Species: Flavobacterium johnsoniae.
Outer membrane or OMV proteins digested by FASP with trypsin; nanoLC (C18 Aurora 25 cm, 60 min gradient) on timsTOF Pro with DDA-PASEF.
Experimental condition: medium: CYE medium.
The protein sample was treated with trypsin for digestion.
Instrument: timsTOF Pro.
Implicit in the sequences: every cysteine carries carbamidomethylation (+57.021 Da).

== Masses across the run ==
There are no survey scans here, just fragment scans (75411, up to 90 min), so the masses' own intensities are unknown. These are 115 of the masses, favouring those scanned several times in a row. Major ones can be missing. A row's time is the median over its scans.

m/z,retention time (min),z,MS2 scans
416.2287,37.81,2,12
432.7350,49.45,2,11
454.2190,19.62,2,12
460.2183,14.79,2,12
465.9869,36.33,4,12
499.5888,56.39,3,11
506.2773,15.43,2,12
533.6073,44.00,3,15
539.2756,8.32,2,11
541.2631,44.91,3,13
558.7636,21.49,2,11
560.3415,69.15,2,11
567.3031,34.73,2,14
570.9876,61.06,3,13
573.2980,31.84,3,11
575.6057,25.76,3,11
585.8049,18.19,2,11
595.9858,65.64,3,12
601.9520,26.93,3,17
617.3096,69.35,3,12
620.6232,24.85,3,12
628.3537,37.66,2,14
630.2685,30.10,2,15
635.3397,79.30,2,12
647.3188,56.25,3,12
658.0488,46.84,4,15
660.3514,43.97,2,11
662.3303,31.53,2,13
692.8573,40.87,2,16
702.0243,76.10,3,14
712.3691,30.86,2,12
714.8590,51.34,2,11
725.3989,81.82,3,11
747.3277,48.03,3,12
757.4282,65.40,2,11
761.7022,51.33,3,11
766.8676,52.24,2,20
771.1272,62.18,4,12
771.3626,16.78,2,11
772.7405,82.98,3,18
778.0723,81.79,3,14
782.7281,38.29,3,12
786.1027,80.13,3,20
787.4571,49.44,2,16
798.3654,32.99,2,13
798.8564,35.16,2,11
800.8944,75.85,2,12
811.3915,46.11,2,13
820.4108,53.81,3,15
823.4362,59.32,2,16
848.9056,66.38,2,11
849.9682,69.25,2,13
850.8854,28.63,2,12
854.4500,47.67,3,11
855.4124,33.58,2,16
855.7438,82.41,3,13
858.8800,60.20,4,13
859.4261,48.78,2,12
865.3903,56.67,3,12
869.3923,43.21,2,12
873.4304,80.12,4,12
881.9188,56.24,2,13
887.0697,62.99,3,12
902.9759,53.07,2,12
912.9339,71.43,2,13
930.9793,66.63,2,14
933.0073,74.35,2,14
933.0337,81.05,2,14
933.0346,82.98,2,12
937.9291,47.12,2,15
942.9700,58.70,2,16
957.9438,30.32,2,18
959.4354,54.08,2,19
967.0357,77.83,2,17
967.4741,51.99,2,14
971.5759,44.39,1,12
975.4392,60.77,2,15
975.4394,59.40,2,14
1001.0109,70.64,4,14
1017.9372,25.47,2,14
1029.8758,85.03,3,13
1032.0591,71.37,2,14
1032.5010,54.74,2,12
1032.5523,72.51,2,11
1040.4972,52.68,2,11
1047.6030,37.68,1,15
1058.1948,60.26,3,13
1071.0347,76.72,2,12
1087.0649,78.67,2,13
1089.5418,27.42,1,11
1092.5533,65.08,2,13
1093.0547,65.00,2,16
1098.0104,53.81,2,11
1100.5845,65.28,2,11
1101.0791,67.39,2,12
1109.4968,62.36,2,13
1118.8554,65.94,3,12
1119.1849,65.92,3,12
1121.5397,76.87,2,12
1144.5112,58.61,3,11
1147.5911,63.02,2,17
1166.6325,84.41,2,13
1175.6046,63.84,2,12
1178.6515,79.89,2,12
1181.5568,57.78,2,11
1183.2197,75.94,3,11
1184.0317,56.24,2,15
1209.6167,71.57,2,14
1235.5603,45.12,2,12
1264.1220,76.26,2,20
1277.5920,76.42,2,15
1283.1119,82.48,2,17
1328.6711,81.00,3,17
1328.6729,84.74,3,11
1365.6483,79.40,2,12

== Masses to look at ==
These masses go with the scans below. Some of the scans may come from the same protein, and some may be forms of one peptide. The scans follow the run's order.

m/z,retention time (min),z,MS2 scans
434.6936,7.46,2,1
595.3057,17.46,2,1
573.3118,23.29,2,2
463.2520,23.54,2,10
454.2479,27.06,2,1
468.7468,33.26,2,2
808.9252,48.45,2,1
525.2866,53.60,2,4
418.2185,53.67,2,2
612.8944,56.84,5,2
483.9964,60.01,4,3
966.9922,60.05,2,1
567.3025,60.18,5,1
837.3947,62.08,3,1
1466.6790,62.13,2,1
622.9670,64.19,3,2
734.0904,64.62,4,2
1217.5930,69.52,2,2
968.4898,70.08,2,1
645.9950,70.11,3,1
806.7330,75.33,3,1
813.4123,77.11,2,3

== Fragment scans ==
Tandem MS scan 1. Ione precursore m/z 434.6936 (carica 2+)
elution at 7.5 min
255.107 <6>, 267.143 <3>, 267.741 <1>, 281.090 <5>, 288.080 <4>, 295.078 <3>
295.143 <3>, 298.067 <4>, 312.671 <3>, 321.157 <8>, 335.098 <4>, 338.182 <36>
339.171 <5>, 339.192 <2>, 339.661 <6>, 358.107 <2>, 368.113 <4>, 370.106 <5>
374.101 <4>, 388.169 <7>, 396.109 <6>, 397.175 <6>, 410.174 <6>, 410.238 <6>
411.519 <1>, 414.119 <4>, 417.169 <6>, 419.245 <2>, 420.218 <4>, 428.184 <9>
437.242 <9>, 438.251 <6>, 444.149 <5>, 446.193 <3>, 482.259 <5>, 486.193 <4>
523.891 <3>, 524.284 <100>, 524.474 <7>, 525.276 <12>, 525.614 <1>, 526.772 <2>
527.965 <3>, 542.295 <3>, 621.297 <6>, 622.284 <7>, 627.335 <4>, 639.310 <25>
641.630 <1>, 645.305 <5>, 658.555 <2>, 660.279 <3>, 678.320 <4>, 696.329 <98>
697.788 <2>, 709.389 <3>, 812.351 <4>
Leading candidate: GDGDSVYR (0.99)
Source protein: succinate dehydrogenase (SAMN05444388_109143, A0A1M5S6G5)
Matched peaks:
524.284 y4
696.329 y6
338.182 y2
639.310 y5
321.157 y2-17
622.284 y5-17
397.175 y7-18^2
621.297 y5-18
339.661 y6-18^2
414.119 b5-18
678.320 y6-18
420.218 y3-17
288.080 internal-DGD

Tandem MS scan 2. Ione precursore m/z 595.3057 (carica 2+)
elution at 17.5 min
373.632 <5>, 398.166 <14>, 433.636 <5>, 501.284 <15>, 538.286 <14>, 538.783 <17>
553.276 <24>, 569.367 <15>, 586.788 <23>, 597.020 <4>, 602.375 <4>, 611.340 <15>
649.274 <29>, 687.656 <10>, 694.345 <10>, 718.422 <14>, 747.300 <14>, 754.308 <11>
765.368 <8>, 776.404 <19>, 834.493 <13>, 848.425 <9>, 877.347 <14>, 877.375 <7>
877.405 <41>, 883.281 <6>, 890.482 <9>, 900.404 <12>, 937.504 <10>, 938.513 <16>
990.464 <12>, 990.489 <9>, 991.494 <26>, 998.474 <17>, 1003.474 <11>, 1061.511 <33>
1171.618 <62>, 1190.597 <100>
Leading candidate: KAIDLSEEER (0.90)
Source protein: succinate dehydrogenase (SAMN05444388_109143, A0A1M5S6G5)
Matched peaks:
1061.511 y9
649.274 y5
586.788 parent-17^2
998.474 b9-17
611.340 b6-17
990.464 y8
877.375 y7

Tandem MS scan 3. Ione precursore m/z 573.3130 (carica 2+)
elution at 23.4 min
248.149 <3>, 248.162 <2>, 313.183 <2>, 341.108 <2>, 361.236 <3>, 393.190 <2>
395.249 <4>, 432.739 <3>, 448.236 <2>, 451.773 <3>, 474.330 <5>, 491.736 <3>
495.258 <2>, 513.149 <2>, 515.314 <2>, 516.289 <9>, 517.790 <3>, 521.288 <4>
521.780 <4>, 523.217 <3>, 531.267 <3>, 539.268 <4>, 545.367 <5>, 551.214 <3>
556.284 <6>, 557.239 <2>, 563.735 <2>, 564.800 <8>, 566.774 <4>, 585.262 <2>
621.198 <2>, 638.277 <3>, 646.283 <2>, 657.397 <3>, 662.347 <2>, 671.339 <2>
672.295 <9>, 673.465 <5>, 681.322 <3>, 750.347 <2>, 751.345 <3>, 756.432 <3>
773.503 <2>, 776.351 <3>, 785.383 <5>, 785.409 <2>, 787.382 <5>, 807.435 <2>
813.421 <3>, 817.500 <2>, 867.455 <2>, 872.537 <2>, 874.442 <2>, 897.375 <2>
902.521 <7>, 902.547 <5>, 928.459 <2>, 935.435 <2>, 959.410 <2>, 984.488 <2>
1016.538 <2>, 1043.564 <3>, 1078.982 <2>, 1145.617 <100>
Leading candidate: NENDKALITK (0.99)
Source protein: succinate dehydrogenase (SAMN05444388_109143, A0A1M5S6G5)
Matched peaks:
1145.617 parent
672.295 b6
516.289 y9^2
564.800 parent-17^2
902.521 y8
474.330 y4
545.367 y5
673.465 y6
785.383 b7
451.773 y8^2
491.736 b9-17^2
248.162 y2
393.190 b7^2
341.108 b3-17

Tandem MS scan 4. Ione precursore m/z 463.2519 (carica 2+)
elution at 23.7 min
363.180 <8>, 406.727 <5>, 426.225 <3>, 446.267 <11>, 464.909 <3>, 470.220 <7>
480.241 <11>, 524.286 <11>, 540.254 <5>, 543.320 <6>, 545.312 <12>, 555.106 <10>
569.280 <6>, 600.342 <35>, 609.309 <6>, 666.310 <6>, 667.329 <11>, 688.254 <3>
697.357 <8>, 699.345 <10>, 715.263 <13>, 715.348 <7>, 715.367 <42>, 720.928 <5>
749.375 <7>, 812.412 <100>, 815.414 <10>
Leading candidate: IPN(deam)GPIADK (0.99)
Source protein: succinate dehydrogenase (SAMN05444388_109143, A0A1M5S6G5)
Matched peaks:
812.412 y8
715.367 y7
600.342 y6
446.267 y4
480.241 b5
697.357 y7-18
543.320 y5

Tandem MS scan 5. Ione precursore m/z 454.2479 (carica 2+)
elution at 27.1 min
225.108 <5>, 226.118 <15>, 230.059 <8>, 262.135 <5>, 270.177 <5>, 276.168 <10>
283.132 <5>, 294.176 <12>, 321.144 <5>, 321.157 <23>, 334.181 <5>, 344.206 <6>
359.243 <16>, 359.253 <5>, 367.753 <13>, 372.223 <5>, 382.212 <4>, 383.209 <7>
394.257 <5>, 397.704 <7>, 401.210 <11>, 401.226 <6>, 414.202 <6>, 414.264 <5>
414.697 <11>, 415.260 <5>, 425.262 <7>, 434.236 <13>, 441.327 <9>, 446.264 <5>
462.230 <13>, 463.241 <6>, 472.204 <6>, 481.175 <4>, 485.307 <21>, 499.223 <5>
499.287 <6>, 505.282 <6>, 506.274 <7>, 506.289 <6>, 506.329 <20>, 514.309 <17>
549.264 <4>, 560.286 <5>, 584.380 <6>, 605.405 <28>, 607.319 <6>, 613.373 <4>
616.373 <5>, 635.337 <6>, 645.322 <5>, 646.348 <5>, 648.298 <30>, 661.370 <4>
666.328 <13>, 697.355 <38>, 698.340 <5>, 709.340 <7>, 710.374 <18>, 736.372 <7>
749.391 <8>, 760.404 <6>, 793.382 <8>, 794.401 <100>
Leading candidate: no peptide assigned

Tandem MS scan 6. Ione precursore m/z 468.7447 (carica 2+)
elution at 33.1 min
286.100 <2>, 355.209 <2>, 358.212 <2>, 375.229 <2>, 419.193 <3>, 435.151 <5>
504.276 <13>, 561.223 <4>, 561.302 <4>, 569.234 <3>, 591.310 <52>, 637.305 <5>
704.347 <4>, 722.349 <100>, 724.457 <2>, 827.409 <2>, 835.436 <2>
Leading candidate: TLMSESLR (0.99)
Source protein: succinate dehydrogenase (SAMN05444388_109143, A0A1M5S6G5)
Matched peaks:
722.349 y6
591.310 y5
504.276 y4
435.151 internal-MSES
704.347 y6-18
835.436 y7
358.212 y3-17
375.229 y3

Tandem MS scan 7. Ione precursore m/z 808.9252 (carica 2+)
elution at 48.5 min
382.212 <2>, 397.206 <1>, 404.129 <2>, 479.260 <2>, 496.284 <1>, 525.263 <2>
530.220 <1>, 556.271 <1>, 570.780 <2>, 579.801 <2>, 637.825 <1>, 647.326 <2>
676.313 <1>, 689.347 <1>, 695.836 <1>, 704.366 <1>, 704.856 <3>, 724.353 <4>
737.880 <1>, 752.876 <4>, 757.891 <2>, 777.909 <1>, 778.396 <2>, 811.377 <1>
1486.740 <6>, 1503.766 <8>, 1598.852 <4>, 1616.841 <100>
Leading candidate: IPNGPIADKWTNYK (0.90)
Source protein: succinate dehydrogenase (SAMN05444388_109143, A0A1M5S6G5)
Matched peaks:
1616.841 parent
1503.766 y13
1486.740 y13-17
479.260 b5
525.263 y4
382.212 b4
778.396 b8
637.825 y11-18^2

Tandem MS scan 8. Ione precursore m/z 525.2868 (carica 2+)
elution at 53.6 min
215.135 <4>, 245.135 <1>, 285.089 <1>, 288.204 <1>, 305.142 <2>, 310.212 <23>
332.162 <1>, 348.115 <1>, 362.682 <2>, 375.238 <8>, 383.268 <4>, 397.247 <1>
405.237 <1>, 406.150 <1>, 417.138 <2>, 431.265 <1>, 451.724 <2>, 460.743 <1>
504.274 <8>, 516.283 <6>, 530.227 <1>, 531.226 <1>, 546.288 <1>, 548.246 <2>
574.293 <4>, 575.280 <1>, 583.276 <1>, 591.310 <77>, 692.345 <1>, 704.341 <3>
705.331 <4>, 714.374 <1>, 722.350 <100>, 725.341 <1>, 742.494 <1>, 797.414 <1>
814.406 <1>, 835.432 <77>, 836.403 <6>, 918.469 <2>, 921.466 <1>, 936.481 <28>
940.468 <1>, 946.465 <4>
Relative to scan 6, this peptide measures about 113.08 Da heavier. The peaks in common include scan 6's y3, y4, y5, y6 and y7.
Leading candidate: LTLMSESLR (0.99)
Source protein: succinate dehydrogenase (SAMN05444388_109143, A0A1M5S6G5)
Matched peaks:
722.350 y6
835.432 y7
591.310 y5
936.481 y8
310.212 b3-18
375.238 y3
504.274 y4
516.283 parent-18^2
574.293 y5-17
705.331 y6-17
215.135 b2
704.341 y6-18
918.469 y8-18
332.162 internal-LMS
288.204 y2
546.288 b5

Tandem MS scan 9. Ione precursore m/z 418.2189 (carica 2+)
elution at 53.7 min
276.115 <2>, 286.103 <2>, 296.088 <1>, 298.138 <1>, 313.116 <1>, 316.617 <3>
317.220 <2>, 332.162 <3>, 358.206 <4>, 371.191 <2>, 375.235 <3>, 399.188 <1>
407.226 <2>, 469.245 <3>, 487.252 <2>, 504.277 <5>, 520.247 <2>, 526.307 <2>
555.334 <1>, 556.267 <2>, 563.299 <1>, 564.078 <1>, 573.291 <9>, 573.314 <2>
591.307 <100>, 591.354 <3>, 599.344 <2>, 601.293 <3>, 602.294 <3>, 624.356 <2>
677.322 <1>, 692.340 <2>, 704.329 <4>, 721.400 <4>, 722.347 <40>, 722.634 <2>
Against scan 6, the neutral mass is about 101.05 Da lighter. The peaks in common include scan 6's y3, y4, y5 and y6.
Leading candidate: LMSESLR (0.98)
Source protein: succinate dehydrogenase (SAMN05444388_109143, A0A1M5S6G5)
Matched peaks:
591.307 y5
722.347 y6
573.291 y5-18
504.277 y4
358.206 y3-17
332.162 b3
375.235 y3
487.252 y4-17

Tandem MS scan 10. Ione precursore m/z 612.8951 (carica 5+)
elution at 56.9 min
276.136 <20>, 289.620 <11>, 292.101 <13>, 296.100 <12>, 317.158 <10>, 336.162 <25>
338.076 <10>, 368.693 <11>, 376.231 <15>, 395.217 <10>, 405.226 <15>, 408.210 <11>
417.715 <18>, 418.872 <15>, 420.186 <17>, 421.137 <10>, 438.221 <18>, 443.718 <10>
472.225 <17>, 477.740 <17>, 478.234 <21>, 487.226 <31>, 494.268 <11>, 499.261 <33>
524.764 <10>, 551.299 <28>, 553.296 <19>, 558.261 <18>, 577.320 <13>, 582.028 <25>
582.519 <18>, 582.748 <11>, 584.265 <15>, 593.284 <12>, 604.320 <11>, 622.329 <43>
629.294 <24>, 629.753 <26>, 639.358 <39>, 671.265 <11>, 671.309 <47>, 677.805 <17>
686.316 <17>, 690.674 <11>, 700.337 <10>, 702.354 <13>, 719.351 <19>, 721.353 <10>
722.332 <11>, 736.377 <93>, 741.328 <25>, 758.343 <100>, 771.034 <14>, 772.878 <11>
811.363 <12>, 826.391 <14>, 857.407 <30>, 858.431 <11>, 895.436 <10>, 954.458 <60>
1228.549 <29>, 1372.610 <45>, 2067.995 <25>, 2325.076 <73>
Leading candidate: KGAFFANPCYTQIHPTCIPVSGDHQSK (0.90)
Source protein: succinate dehydrogenase (SAMN05444388_109143, A0A1M5S6G5)
Matched peaks:
758.343 y7
736.377 b7
2325.076 y20
954.458 y9
671.309 y6
622.329 b6
499.261 y4
857.407 y8
551.299 b5
2067.995 y18
336.162 y6^2
741.328 y7-17
629.294 b11^2
276.136 internal-GAF
719.351 b7-17
472.225 internal-PTCI
477.740 y9^2
368.693 b7^2
772.878 y14-18^2
408.210 b8-18^2
604.320 b6-18

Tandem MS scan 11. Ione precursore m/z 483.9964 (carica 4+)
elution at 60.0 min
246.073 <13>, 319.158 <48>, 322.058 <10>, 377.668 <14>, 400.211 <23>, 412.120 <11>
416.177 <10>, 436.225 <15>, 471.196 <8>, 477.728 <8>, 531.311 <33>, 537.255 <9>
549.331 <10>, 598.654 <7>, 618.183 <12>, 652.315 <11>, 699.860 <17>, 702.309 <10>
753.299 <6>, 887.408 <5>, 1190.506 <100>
Leading candidate: MYNRHEMLDIVIVDGK (0.90)
Source protein: succinate dehydrogenase (SAMN05444388_109143, A0A1M5S6G5) (or a close relative)
Matched peaks:
1190.506 b9
319.158 y3
531.311 y5
400.211 y4-18
702.309 b5
416.177 b6^2

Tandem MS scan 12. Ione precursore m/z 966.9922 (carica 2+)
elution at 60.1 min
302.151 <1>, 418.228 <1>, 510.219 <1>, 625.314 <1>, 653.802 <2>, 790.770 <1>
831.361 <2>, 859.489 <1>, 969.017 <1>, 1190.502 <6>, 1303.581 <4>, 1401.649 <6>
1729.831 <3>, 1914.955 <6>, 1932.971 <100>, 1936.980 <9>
Leading candidate: MYNRHEMLDIVIVDGK (0.90)
Source protein: succinate dehydrogenase (SAMN05444388_109143, A0A1M5S6G5) (or a close relative)
Matched peaks:
1190.502 b9
1303.581 b10
1729.831 b14
418.228 y4

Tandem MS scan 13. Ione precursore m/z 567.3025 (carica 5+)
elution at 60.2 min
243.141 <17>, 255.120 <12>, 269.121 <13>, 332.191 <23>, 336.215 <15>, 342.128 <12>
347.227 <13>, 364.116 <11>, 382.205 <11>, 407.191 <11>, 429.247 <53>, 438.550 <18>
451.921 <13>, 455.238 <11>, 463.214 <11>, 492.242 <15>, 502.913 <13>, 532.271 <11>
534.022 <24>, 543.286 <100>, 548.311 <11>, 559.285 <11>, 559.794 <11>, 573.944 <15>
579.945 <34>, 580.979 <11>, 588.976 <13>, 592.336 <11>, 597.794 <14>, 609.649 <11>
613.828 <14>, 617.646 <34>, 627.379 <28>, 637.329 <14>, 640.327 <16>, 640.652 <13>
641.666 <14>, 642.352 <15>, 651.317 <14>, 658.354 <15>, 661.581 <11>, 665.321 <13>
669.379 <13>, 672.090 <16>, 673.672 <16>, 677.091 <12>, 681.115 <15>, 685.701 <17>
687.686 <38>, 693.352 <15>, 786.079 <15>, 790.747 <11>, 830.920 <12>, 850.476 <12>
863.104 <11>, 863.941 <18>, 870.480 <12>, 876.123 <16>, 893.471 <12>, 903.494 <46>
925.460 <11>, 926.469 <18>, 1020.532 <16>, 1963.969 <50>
Leading candidate: IPNGPIADKWTNYKDHINLVNPANK (0.90)
Source protein: succinate dehydrogenase (SAMN05444388_109143, A0A1M5S6G5)
Matched peaks:
543.286 y5
429.247 y4
1963.969 b17
617.646 b16^3
332.191 y3
685.701 y17^3
642.352 y6
693.352 b18^3
269.121 internal-PNG
580.979 y15^3
407.191 internal-YKD
592.336 b6
382.205 b4

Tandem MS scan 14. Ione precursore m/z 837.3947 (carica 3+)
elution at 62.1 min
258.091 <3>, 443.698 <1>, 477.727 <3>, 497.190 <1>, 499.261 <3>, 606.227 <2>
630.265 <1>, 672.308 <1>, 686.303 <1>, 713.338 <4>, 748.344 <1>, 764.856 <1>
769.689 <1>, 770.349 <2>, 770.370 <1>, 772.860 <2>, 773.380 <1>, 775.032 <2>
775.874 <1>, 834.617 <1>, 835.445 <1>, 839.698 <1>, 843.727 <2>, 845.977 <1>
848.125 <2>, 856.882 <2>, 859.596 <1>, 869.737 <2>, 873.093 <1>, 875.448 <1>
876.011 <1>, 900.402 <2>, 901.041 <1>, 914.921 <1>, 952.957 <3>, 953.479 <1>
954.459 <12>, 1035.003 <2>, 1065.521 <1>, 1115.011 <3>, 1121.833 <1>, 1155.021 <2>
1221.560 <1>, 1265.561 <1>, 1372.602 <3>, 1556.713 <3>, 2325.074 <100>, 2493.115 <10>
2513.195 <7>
Relative to scan 10, the neutral mass is about 550.28 Da lighter. The peaks in common include scan 10's y4, y9 and y20.
Leading candidate: ANPCYTQIHPTCIPVSGDHQSK (0.60)
Source protein: succinate dehydrogenase (SAMN05444388_109143, A0A1M5S6G5), if the peptide is right
Matched peaks:
2325.074 y20
954.459 y9
713.338 y13^2
952.957 y17^2
499.261 y4
477.727 y9^2
1556.713 b13
258.091 internal-PC
770.349 b13-17^2
772.860 y14-18^2
606.227 b5
1265.561 b11-18

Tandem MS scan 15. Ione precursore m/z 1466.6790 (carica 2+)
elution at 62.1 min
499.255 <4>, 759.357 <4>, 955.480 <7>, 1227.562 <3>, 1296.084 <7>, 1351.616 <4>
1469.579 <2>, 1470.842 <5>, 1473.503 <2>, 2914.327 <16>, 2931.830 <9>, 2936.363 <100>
Leading candidate: GAFFANPCYTQIHPTCIPVSGDHQSK (0.60)
Source protein: succinate dehydrogenase (SAMN05444388_109143, A0A1M5S6G5), if the peptide is right
Matched peaks:
499.255 y4
1227.562 y11

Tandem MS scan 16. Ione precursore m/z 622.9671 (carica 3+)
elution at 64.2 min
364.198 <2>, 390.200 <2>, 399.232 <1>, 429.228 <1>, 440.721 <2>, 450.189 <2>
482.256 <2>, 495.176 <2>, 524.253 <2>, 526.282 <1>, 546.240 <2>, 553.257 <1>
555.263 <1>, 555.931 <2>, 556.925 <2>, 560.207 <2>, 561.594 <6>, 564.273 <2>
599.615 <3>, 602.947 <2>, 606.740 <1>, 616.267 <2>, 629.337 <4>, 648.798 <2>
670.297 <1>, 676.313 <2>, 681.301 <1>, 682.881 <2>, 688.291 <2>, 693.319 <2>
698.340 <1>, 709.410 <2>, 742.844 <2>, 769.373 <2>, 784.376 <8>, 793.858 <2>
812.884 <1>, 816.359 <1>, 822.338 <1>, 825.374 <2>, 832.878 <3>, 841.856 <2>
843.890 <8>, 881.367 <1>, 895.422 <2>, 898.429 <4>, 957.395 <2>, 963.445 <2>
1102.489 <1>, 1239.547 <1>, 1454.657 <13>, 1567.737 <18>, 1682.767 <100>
Leading candidate: AIDLS(-h2o)EEERDYFLER (0.85)
Source protein: succinate dehydrogenase (SAMN05444388_109143, A0A1M5S6G5)
Matched peaks:
1682.767 y13
1567.737 y12
1454.657 y11
784.376 y12^2
561.594 y13^3
898.429 y14^2
832.878 y13-18^2
564.273 y8^2
482.256 b5
390.200 internal-FLE
693.319 y10^2
364.198 y5^2
825.374 y6-17
399.232 y3-18

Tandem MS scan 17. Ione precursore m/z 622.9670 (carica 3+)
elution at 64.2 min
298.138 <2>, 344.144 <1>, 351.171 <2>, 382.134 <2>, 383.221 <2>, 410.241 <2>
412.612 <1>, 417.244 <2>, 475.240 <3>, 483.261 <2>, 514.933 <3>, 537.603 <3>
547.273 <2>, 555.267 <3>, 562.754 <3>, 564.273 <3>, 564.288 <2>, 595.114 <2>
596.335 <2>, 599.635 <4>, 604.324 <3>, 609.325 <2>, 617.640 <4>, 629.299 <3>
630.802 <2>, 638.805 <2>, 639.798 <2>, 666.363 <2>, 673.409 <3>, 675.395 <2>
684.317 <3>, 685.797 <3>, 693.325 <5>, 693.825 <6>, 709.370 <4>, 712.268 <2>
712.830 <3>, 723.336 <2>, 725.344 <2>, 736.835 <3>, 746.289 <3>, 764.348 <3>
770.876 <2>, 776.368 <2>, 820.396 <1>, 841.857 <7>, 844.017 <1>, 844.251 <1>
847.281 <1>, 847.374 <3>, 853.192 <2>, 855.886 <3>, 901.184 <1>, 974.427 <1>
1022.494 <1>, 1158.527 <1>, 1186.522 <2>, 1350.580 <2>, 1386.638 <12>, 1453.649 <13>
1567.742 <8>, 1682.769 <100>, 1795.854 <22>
Leading candidate: unknown

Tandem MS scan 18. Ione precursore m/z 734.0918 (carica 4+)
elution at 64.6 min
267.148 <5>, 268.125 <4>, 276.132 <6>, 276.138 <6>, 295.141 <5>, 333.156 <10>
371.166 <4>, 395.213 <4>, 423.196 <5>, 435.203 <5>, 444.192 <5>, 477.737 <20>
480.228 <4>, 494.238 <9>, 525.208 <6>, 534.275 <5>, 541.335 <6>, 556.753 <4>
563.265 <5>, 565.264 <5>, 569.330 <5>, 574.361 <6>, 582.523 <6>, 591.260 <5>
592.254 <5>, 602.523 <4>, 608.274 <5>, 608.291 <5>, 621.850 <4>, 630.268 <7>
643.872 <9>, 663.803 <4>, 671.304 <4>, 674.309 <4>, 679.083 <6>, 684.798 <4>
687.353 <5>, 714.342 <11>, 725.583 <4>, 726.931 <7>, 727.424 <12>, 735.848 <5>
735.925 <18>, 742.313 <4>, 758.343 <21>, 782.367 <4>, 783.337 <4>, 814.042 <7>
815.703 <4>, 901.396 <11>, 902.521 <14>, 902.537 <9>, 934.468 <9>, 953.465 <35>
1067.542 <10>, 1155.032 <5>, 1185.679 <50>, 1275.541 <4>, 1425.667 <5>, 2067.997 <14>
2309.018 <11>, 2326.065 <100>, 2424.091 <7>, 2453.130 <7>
Leading candidate: GAFFANPCYTQ(deam)IHPTCIPVSGDHQSK (0.45); alternatively GAFFANPCYTQIHPTCIPVSGDHQSK via the M+1 peak (0.35)
The 1 Da shift has two readings: isotope or deamidation.
Source protein: succinate dehydrogenase (SAMN05444388_109143, A0A1M5S6G5), if the peptide is right
Matched peaks (top candidate):
2326.065 y20
953.465 y17^2
758.343 y7
477.737 y9^2
2309.018 y20-17
1067.542 y10
333.156 internal-FAN
494.238 b5
814.042 y21^3
276.132 b3
295.141 internal-FF
423.196 b4
534.275 y10^2
267.148 internal-FF-28
1155.032 y20-17^2
591.260 b6-17
608.291 b6
1425.667 y13
671.304 y6
371.166 y7-17^2

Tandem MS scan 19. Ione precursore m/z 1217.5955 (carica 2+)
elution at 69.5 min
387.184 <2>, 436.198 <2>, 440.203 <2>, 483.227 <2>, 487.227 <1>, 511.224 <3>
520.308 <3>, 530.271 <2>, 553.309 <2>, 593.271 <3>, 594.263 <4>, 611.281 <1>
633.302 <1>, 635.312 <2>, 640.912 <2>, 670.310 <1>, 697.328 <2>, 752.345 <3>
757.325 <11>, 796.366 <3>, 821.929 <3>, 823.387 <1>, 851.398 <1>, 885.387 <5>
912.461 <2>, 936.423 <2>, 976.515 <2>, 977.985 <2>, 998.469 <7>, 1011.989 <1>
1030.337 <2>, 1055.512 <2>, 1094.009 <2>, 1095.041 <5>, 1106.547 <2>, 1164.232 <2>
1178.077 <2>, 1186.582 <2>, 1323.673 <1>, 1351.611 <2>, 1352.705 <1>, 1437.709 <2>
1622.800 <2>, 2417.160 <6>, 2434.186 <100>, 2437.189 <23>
Leading candidate: TFYAQGQTGQQLLLGAYSAM(ox)NR (0.90)
Source protein: succinate dehydrogenase (SAMN05444388_109143, A0A1M5S6G5)
Matched peaks:
2434.186 parent
757.325 y6
998.469 y9
885.387 y8
594.263 y5
593.271 b5-18
796.366 b7
530.271 y5-64
483.227 b4
912.461 y17^2
436.198 y3
936.423 b9-18
611.281 b5
1011.989 y19^2
1352.705 y12

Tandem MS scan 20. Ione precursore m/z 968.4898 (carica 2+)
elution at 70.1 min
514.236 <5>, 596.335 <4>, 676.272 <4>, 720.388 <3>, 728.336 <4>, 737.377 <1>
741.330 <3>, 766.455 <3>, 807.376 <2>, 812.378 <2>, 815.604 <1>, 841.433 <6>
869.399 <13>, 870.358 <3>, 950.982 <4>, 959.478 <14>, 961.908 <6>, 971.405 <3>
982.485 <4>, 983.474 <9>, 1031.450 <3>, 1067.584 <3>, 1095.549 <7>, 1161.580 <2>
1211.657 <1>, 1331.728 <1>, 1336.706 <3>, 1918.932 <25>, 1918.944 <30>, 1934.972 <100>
Leading candidate: QGQTGQQLLLGAYSAMNR (0.90)
Source protein: succinate dehydrogenase (SAMN05444388_109143, A0A1M5S6G5)
Matched peaks:
959.478 parent-18^2
869.399 y8
1095.549 y10
982.485 y9
728.336 b7
741.330 y6
1336.706 y12
1067.584 b10
812.378 y7

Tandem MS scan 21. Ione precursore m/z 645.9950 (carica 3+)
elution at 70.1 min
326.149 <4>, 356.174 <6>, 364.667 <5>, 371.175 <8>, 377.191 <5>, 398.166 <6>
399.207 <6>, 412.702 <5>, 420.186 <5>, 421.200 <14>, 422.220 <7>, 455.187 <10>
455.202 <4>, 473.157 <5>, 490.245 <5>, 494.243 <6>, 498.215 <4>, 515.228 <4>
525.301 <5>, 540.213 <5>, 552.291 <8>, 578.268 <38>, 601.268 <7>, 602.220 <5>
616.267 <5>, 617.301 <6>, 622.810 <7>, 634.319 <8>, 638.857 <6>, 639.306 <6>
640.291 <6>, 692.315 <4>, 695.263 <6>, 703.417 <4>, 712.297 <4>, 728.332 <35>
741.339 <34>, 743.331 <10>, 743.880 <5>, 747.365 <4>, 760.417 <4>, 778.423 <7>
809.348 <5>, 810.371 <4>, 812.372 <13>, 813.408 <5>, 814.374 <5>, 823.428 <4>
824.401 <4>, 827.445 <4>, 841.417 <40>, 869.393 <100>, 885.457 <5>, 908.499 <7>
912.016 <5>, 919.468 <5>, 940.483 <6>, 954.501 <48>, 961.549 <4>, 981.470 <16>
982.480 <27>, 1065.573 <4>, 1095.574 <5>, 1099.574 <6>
The same neutral mass as scan 20, at another charge and at about the same time. The peaks in common include scan 20's b7, y6, y7, y8 and y9.
Leading candidate: QGQTGQQLLLGAYSAMNR (0.90)
Source protein: succinate dehydrogenase (SAMN05444388_109143, A0A1M5S6G5)
Matched peaks:
869.393 y8
954.501 b9
841.417 b8
578.268 y5
728.332 b7
741.339 y6
982.480 y9
812.372 y7
455.187 b5-17
371.175 y6^2
398.166 b4-17

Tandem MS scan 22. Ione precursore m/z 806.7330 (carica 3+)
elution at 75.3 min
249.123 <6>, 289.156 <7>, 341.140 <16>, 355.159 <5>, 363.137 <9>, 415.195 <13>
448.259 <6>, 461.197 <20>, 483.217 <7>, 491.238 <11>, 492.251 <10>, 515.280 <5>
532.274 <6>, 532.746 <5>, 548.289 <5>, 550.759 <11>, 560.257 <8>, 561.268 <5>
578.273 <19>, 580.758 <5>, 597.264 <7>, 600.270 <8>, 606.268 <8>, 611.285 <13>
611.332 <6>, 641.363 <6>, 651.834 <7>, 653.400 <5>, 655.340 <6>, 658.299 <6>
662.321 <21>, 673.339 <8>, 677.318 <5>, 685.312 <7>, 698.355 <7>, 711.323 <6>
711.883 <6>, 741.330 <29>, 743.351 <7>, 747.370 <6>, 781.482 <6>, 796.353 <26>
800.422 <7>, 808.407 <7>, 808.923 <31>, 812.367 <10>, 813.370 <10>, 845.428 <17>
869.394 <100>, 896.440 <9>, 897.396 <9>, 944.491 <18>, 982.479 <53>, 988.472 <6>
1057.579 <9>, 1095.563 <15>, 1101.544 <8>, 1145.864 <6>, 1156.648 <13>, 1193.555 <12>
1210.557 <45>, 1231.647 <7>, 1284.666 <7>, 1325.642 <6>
Against scan 19, the neutral mass is about 16.00 Da lighter. Shared peaks include that scan's b4, b5 and b7. Shifted by that mass: scan 19's y5 to 578.273, y6 to 741.330, y8 to 869.394, y9 to 982.479.
Leading candidate: TFYAQGQTGQQLLLGAYSAMNR (0.99)
Source protein: succinate dehydrogenase (SAMN05444388_109143, A0A1M5S6G5)
Matched peaks:
869.394 y8
982.479 y9
1210.557 b11
741.330 y6
796.353 b7
578.273 y5
1095.563 y10
415.195 internal-QGQT
611.285 b5
491.238 y4
813.370 y7 13C
812.367 y7
897.396 b8
560.257 y5-18
483.217 b4
289.156 y2
249.123 b2
548.289 y10^2

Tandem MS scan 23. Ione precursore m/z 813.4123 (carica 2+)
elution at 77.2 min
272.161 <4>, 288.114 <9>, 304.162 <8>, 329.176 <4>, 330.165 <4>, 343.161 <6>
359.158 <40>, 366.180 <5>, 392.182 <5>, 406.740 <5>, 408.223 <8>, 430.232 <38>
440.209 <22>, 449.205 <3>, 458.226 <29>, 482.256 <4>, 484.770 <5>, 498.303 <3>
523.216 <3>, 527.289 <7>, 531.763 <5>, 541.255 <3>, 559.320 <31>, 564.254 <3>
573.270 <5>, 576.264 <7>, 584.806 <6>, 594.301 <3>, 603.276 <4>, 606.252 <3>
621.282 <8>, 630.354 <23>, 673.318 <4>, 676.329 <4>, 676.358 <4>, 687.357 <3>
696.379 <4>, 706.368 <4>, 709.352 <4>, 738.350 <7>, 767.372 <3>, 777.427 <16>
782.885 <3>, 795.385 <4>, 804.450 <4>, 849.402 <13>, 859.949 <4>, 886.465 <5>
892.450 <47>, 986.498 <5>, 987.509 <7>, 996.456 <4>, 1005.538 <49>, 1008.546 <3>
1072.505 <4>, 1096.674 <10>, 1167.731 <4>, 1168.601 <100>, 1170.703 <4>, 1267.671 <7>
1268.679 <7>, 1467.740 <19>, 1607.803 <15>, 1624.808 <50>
Leading candidate: TGEAVYLDFAAAIER (0.99)
Source protein: succinate dehydrogenase (SAMN05444388_109143, A0A1M5S6G5)
Matched peaks:
1168.601 y10
1005.538 y9
892.450 y8
359.158 b4
430.232 a5
559.320 y5
458.226 b5
630.354 y6
440.209 b5-18
1467.740 y13
777.427 y7
849.402 b8
288.114 b3
621.282 b6
304.162 y2
1267.671 y11
1268.679 y11 13C
987.509 y9-18
584.806 y10^2
392.182 internal-YLD
603.276 b6-18
996.456 b9

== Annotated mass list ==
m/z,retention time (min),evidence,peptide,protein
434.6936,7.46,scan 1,GDGDSVYR,succinate dehydrogenase (A0A1M5S6G5)
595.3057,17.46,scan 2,KAIDLSEEER,succinate dehydrogenase (A0A1M5S6G5)
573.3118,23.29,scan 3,NENDKALITK,succinate dehydrogenase (A0A1M5S6G5)
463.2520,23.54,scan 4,IPN(deam)GPIADK,succinate dehydrogenase (A0A1M5S6G5)
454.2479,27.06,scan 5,not assigned,-
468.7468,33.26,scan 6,TLMSESLR,succinate dehydrogenase (A0A1M5S6G5)
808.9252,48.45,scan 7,IPNGPIADKWTNYK,succinate dehydrogenase (A0A1M5S6G5)
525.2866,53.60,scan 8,LTLMSESLR,succinate dehydrogenase (A0A1M5S6G5)
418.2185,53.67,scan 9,LMSESLR,succinate dehydrogenase (A0A1M5S6G5)
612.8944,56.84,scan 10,KGAFFANPCYTQIHPTCIPVSGDHQSK,succinate dehydrogenase (A0A1M5S6G5)
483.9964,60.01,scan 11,MYNRHEMLDIVIVDGK,succinate dehydrogenase (A0A1M5S6G5) (or a close relative)
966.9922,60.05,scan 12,MYNRHEMLDIVIVDGK,succinate dehydrogenase (A0A1M5S6G5) (or a close relative)
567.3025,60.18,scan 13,IPNGPIADKWTNYKDHINLVNPANK,succinate dehydrogenase (A0A1M5S6G5)
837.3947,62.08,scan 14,ANPCYTQIHPTCIPVSGDHQSK (uncertain),"succinate dehydrogenase (A0A1M5S6G5), if the peptide is right"
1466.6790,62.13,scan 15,GAFFANPCYTQIHPTCIPVSGDHQSK (uncertain),"succinate dehydrogenase (A0A1M5S6G5), if the peptide is right"
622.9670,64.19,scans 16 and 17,AIDLS(-h2o)EEERDYFLER,succinate dehydrogenase (A0A1M5S6G5)
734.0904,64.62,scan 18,GAFFANPCYTQ(deam)IHPTCIPVSGDHQSK (only a guess),"succinate dehydrogenase (A0A1M5S6G5), if the peptide is right"
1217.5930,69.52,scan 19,TFYAQGQTGQQLLLGAYSAM(ox)NR,succinate dehydrogenase (A0A1M5S6G5)
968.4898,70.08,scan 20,QGQTGQQLLLGAYSAMNR,succinate dehydrogenase (A0A1M5S6G5)
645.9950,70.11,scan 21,QGQTGQQLLLGAYSAMNR,succinate dehydrogenase (A0A1M5S6G5)
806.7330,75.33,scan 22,TFYAQGQTGQQLLLGAYSAMNR,succinate dehydrogenase (A0A1M5S6G5)
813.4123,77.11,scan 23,TGEAVYLDFAAAIER,succinate dehydrogenase (A0A1M5S6G5)

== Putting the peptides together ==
- Scans 1, 2, 3, 4, 6, 7, 8, 9, 10, 11, 12, 13, 16, 19, 20, 21, 22 and 23: 15 peptides of succinate dehydrogenase (SAMN05444388_109143, A0A1M5S6G5). These scans cover residues 7-31, 88-95, 155-176, 185-200, 253-288, 311-326, 357-371 and 383-392 of its 666 residues. 1 of the peptides could also come from a close relative. Scans 14, 15 and 18 may belong here too.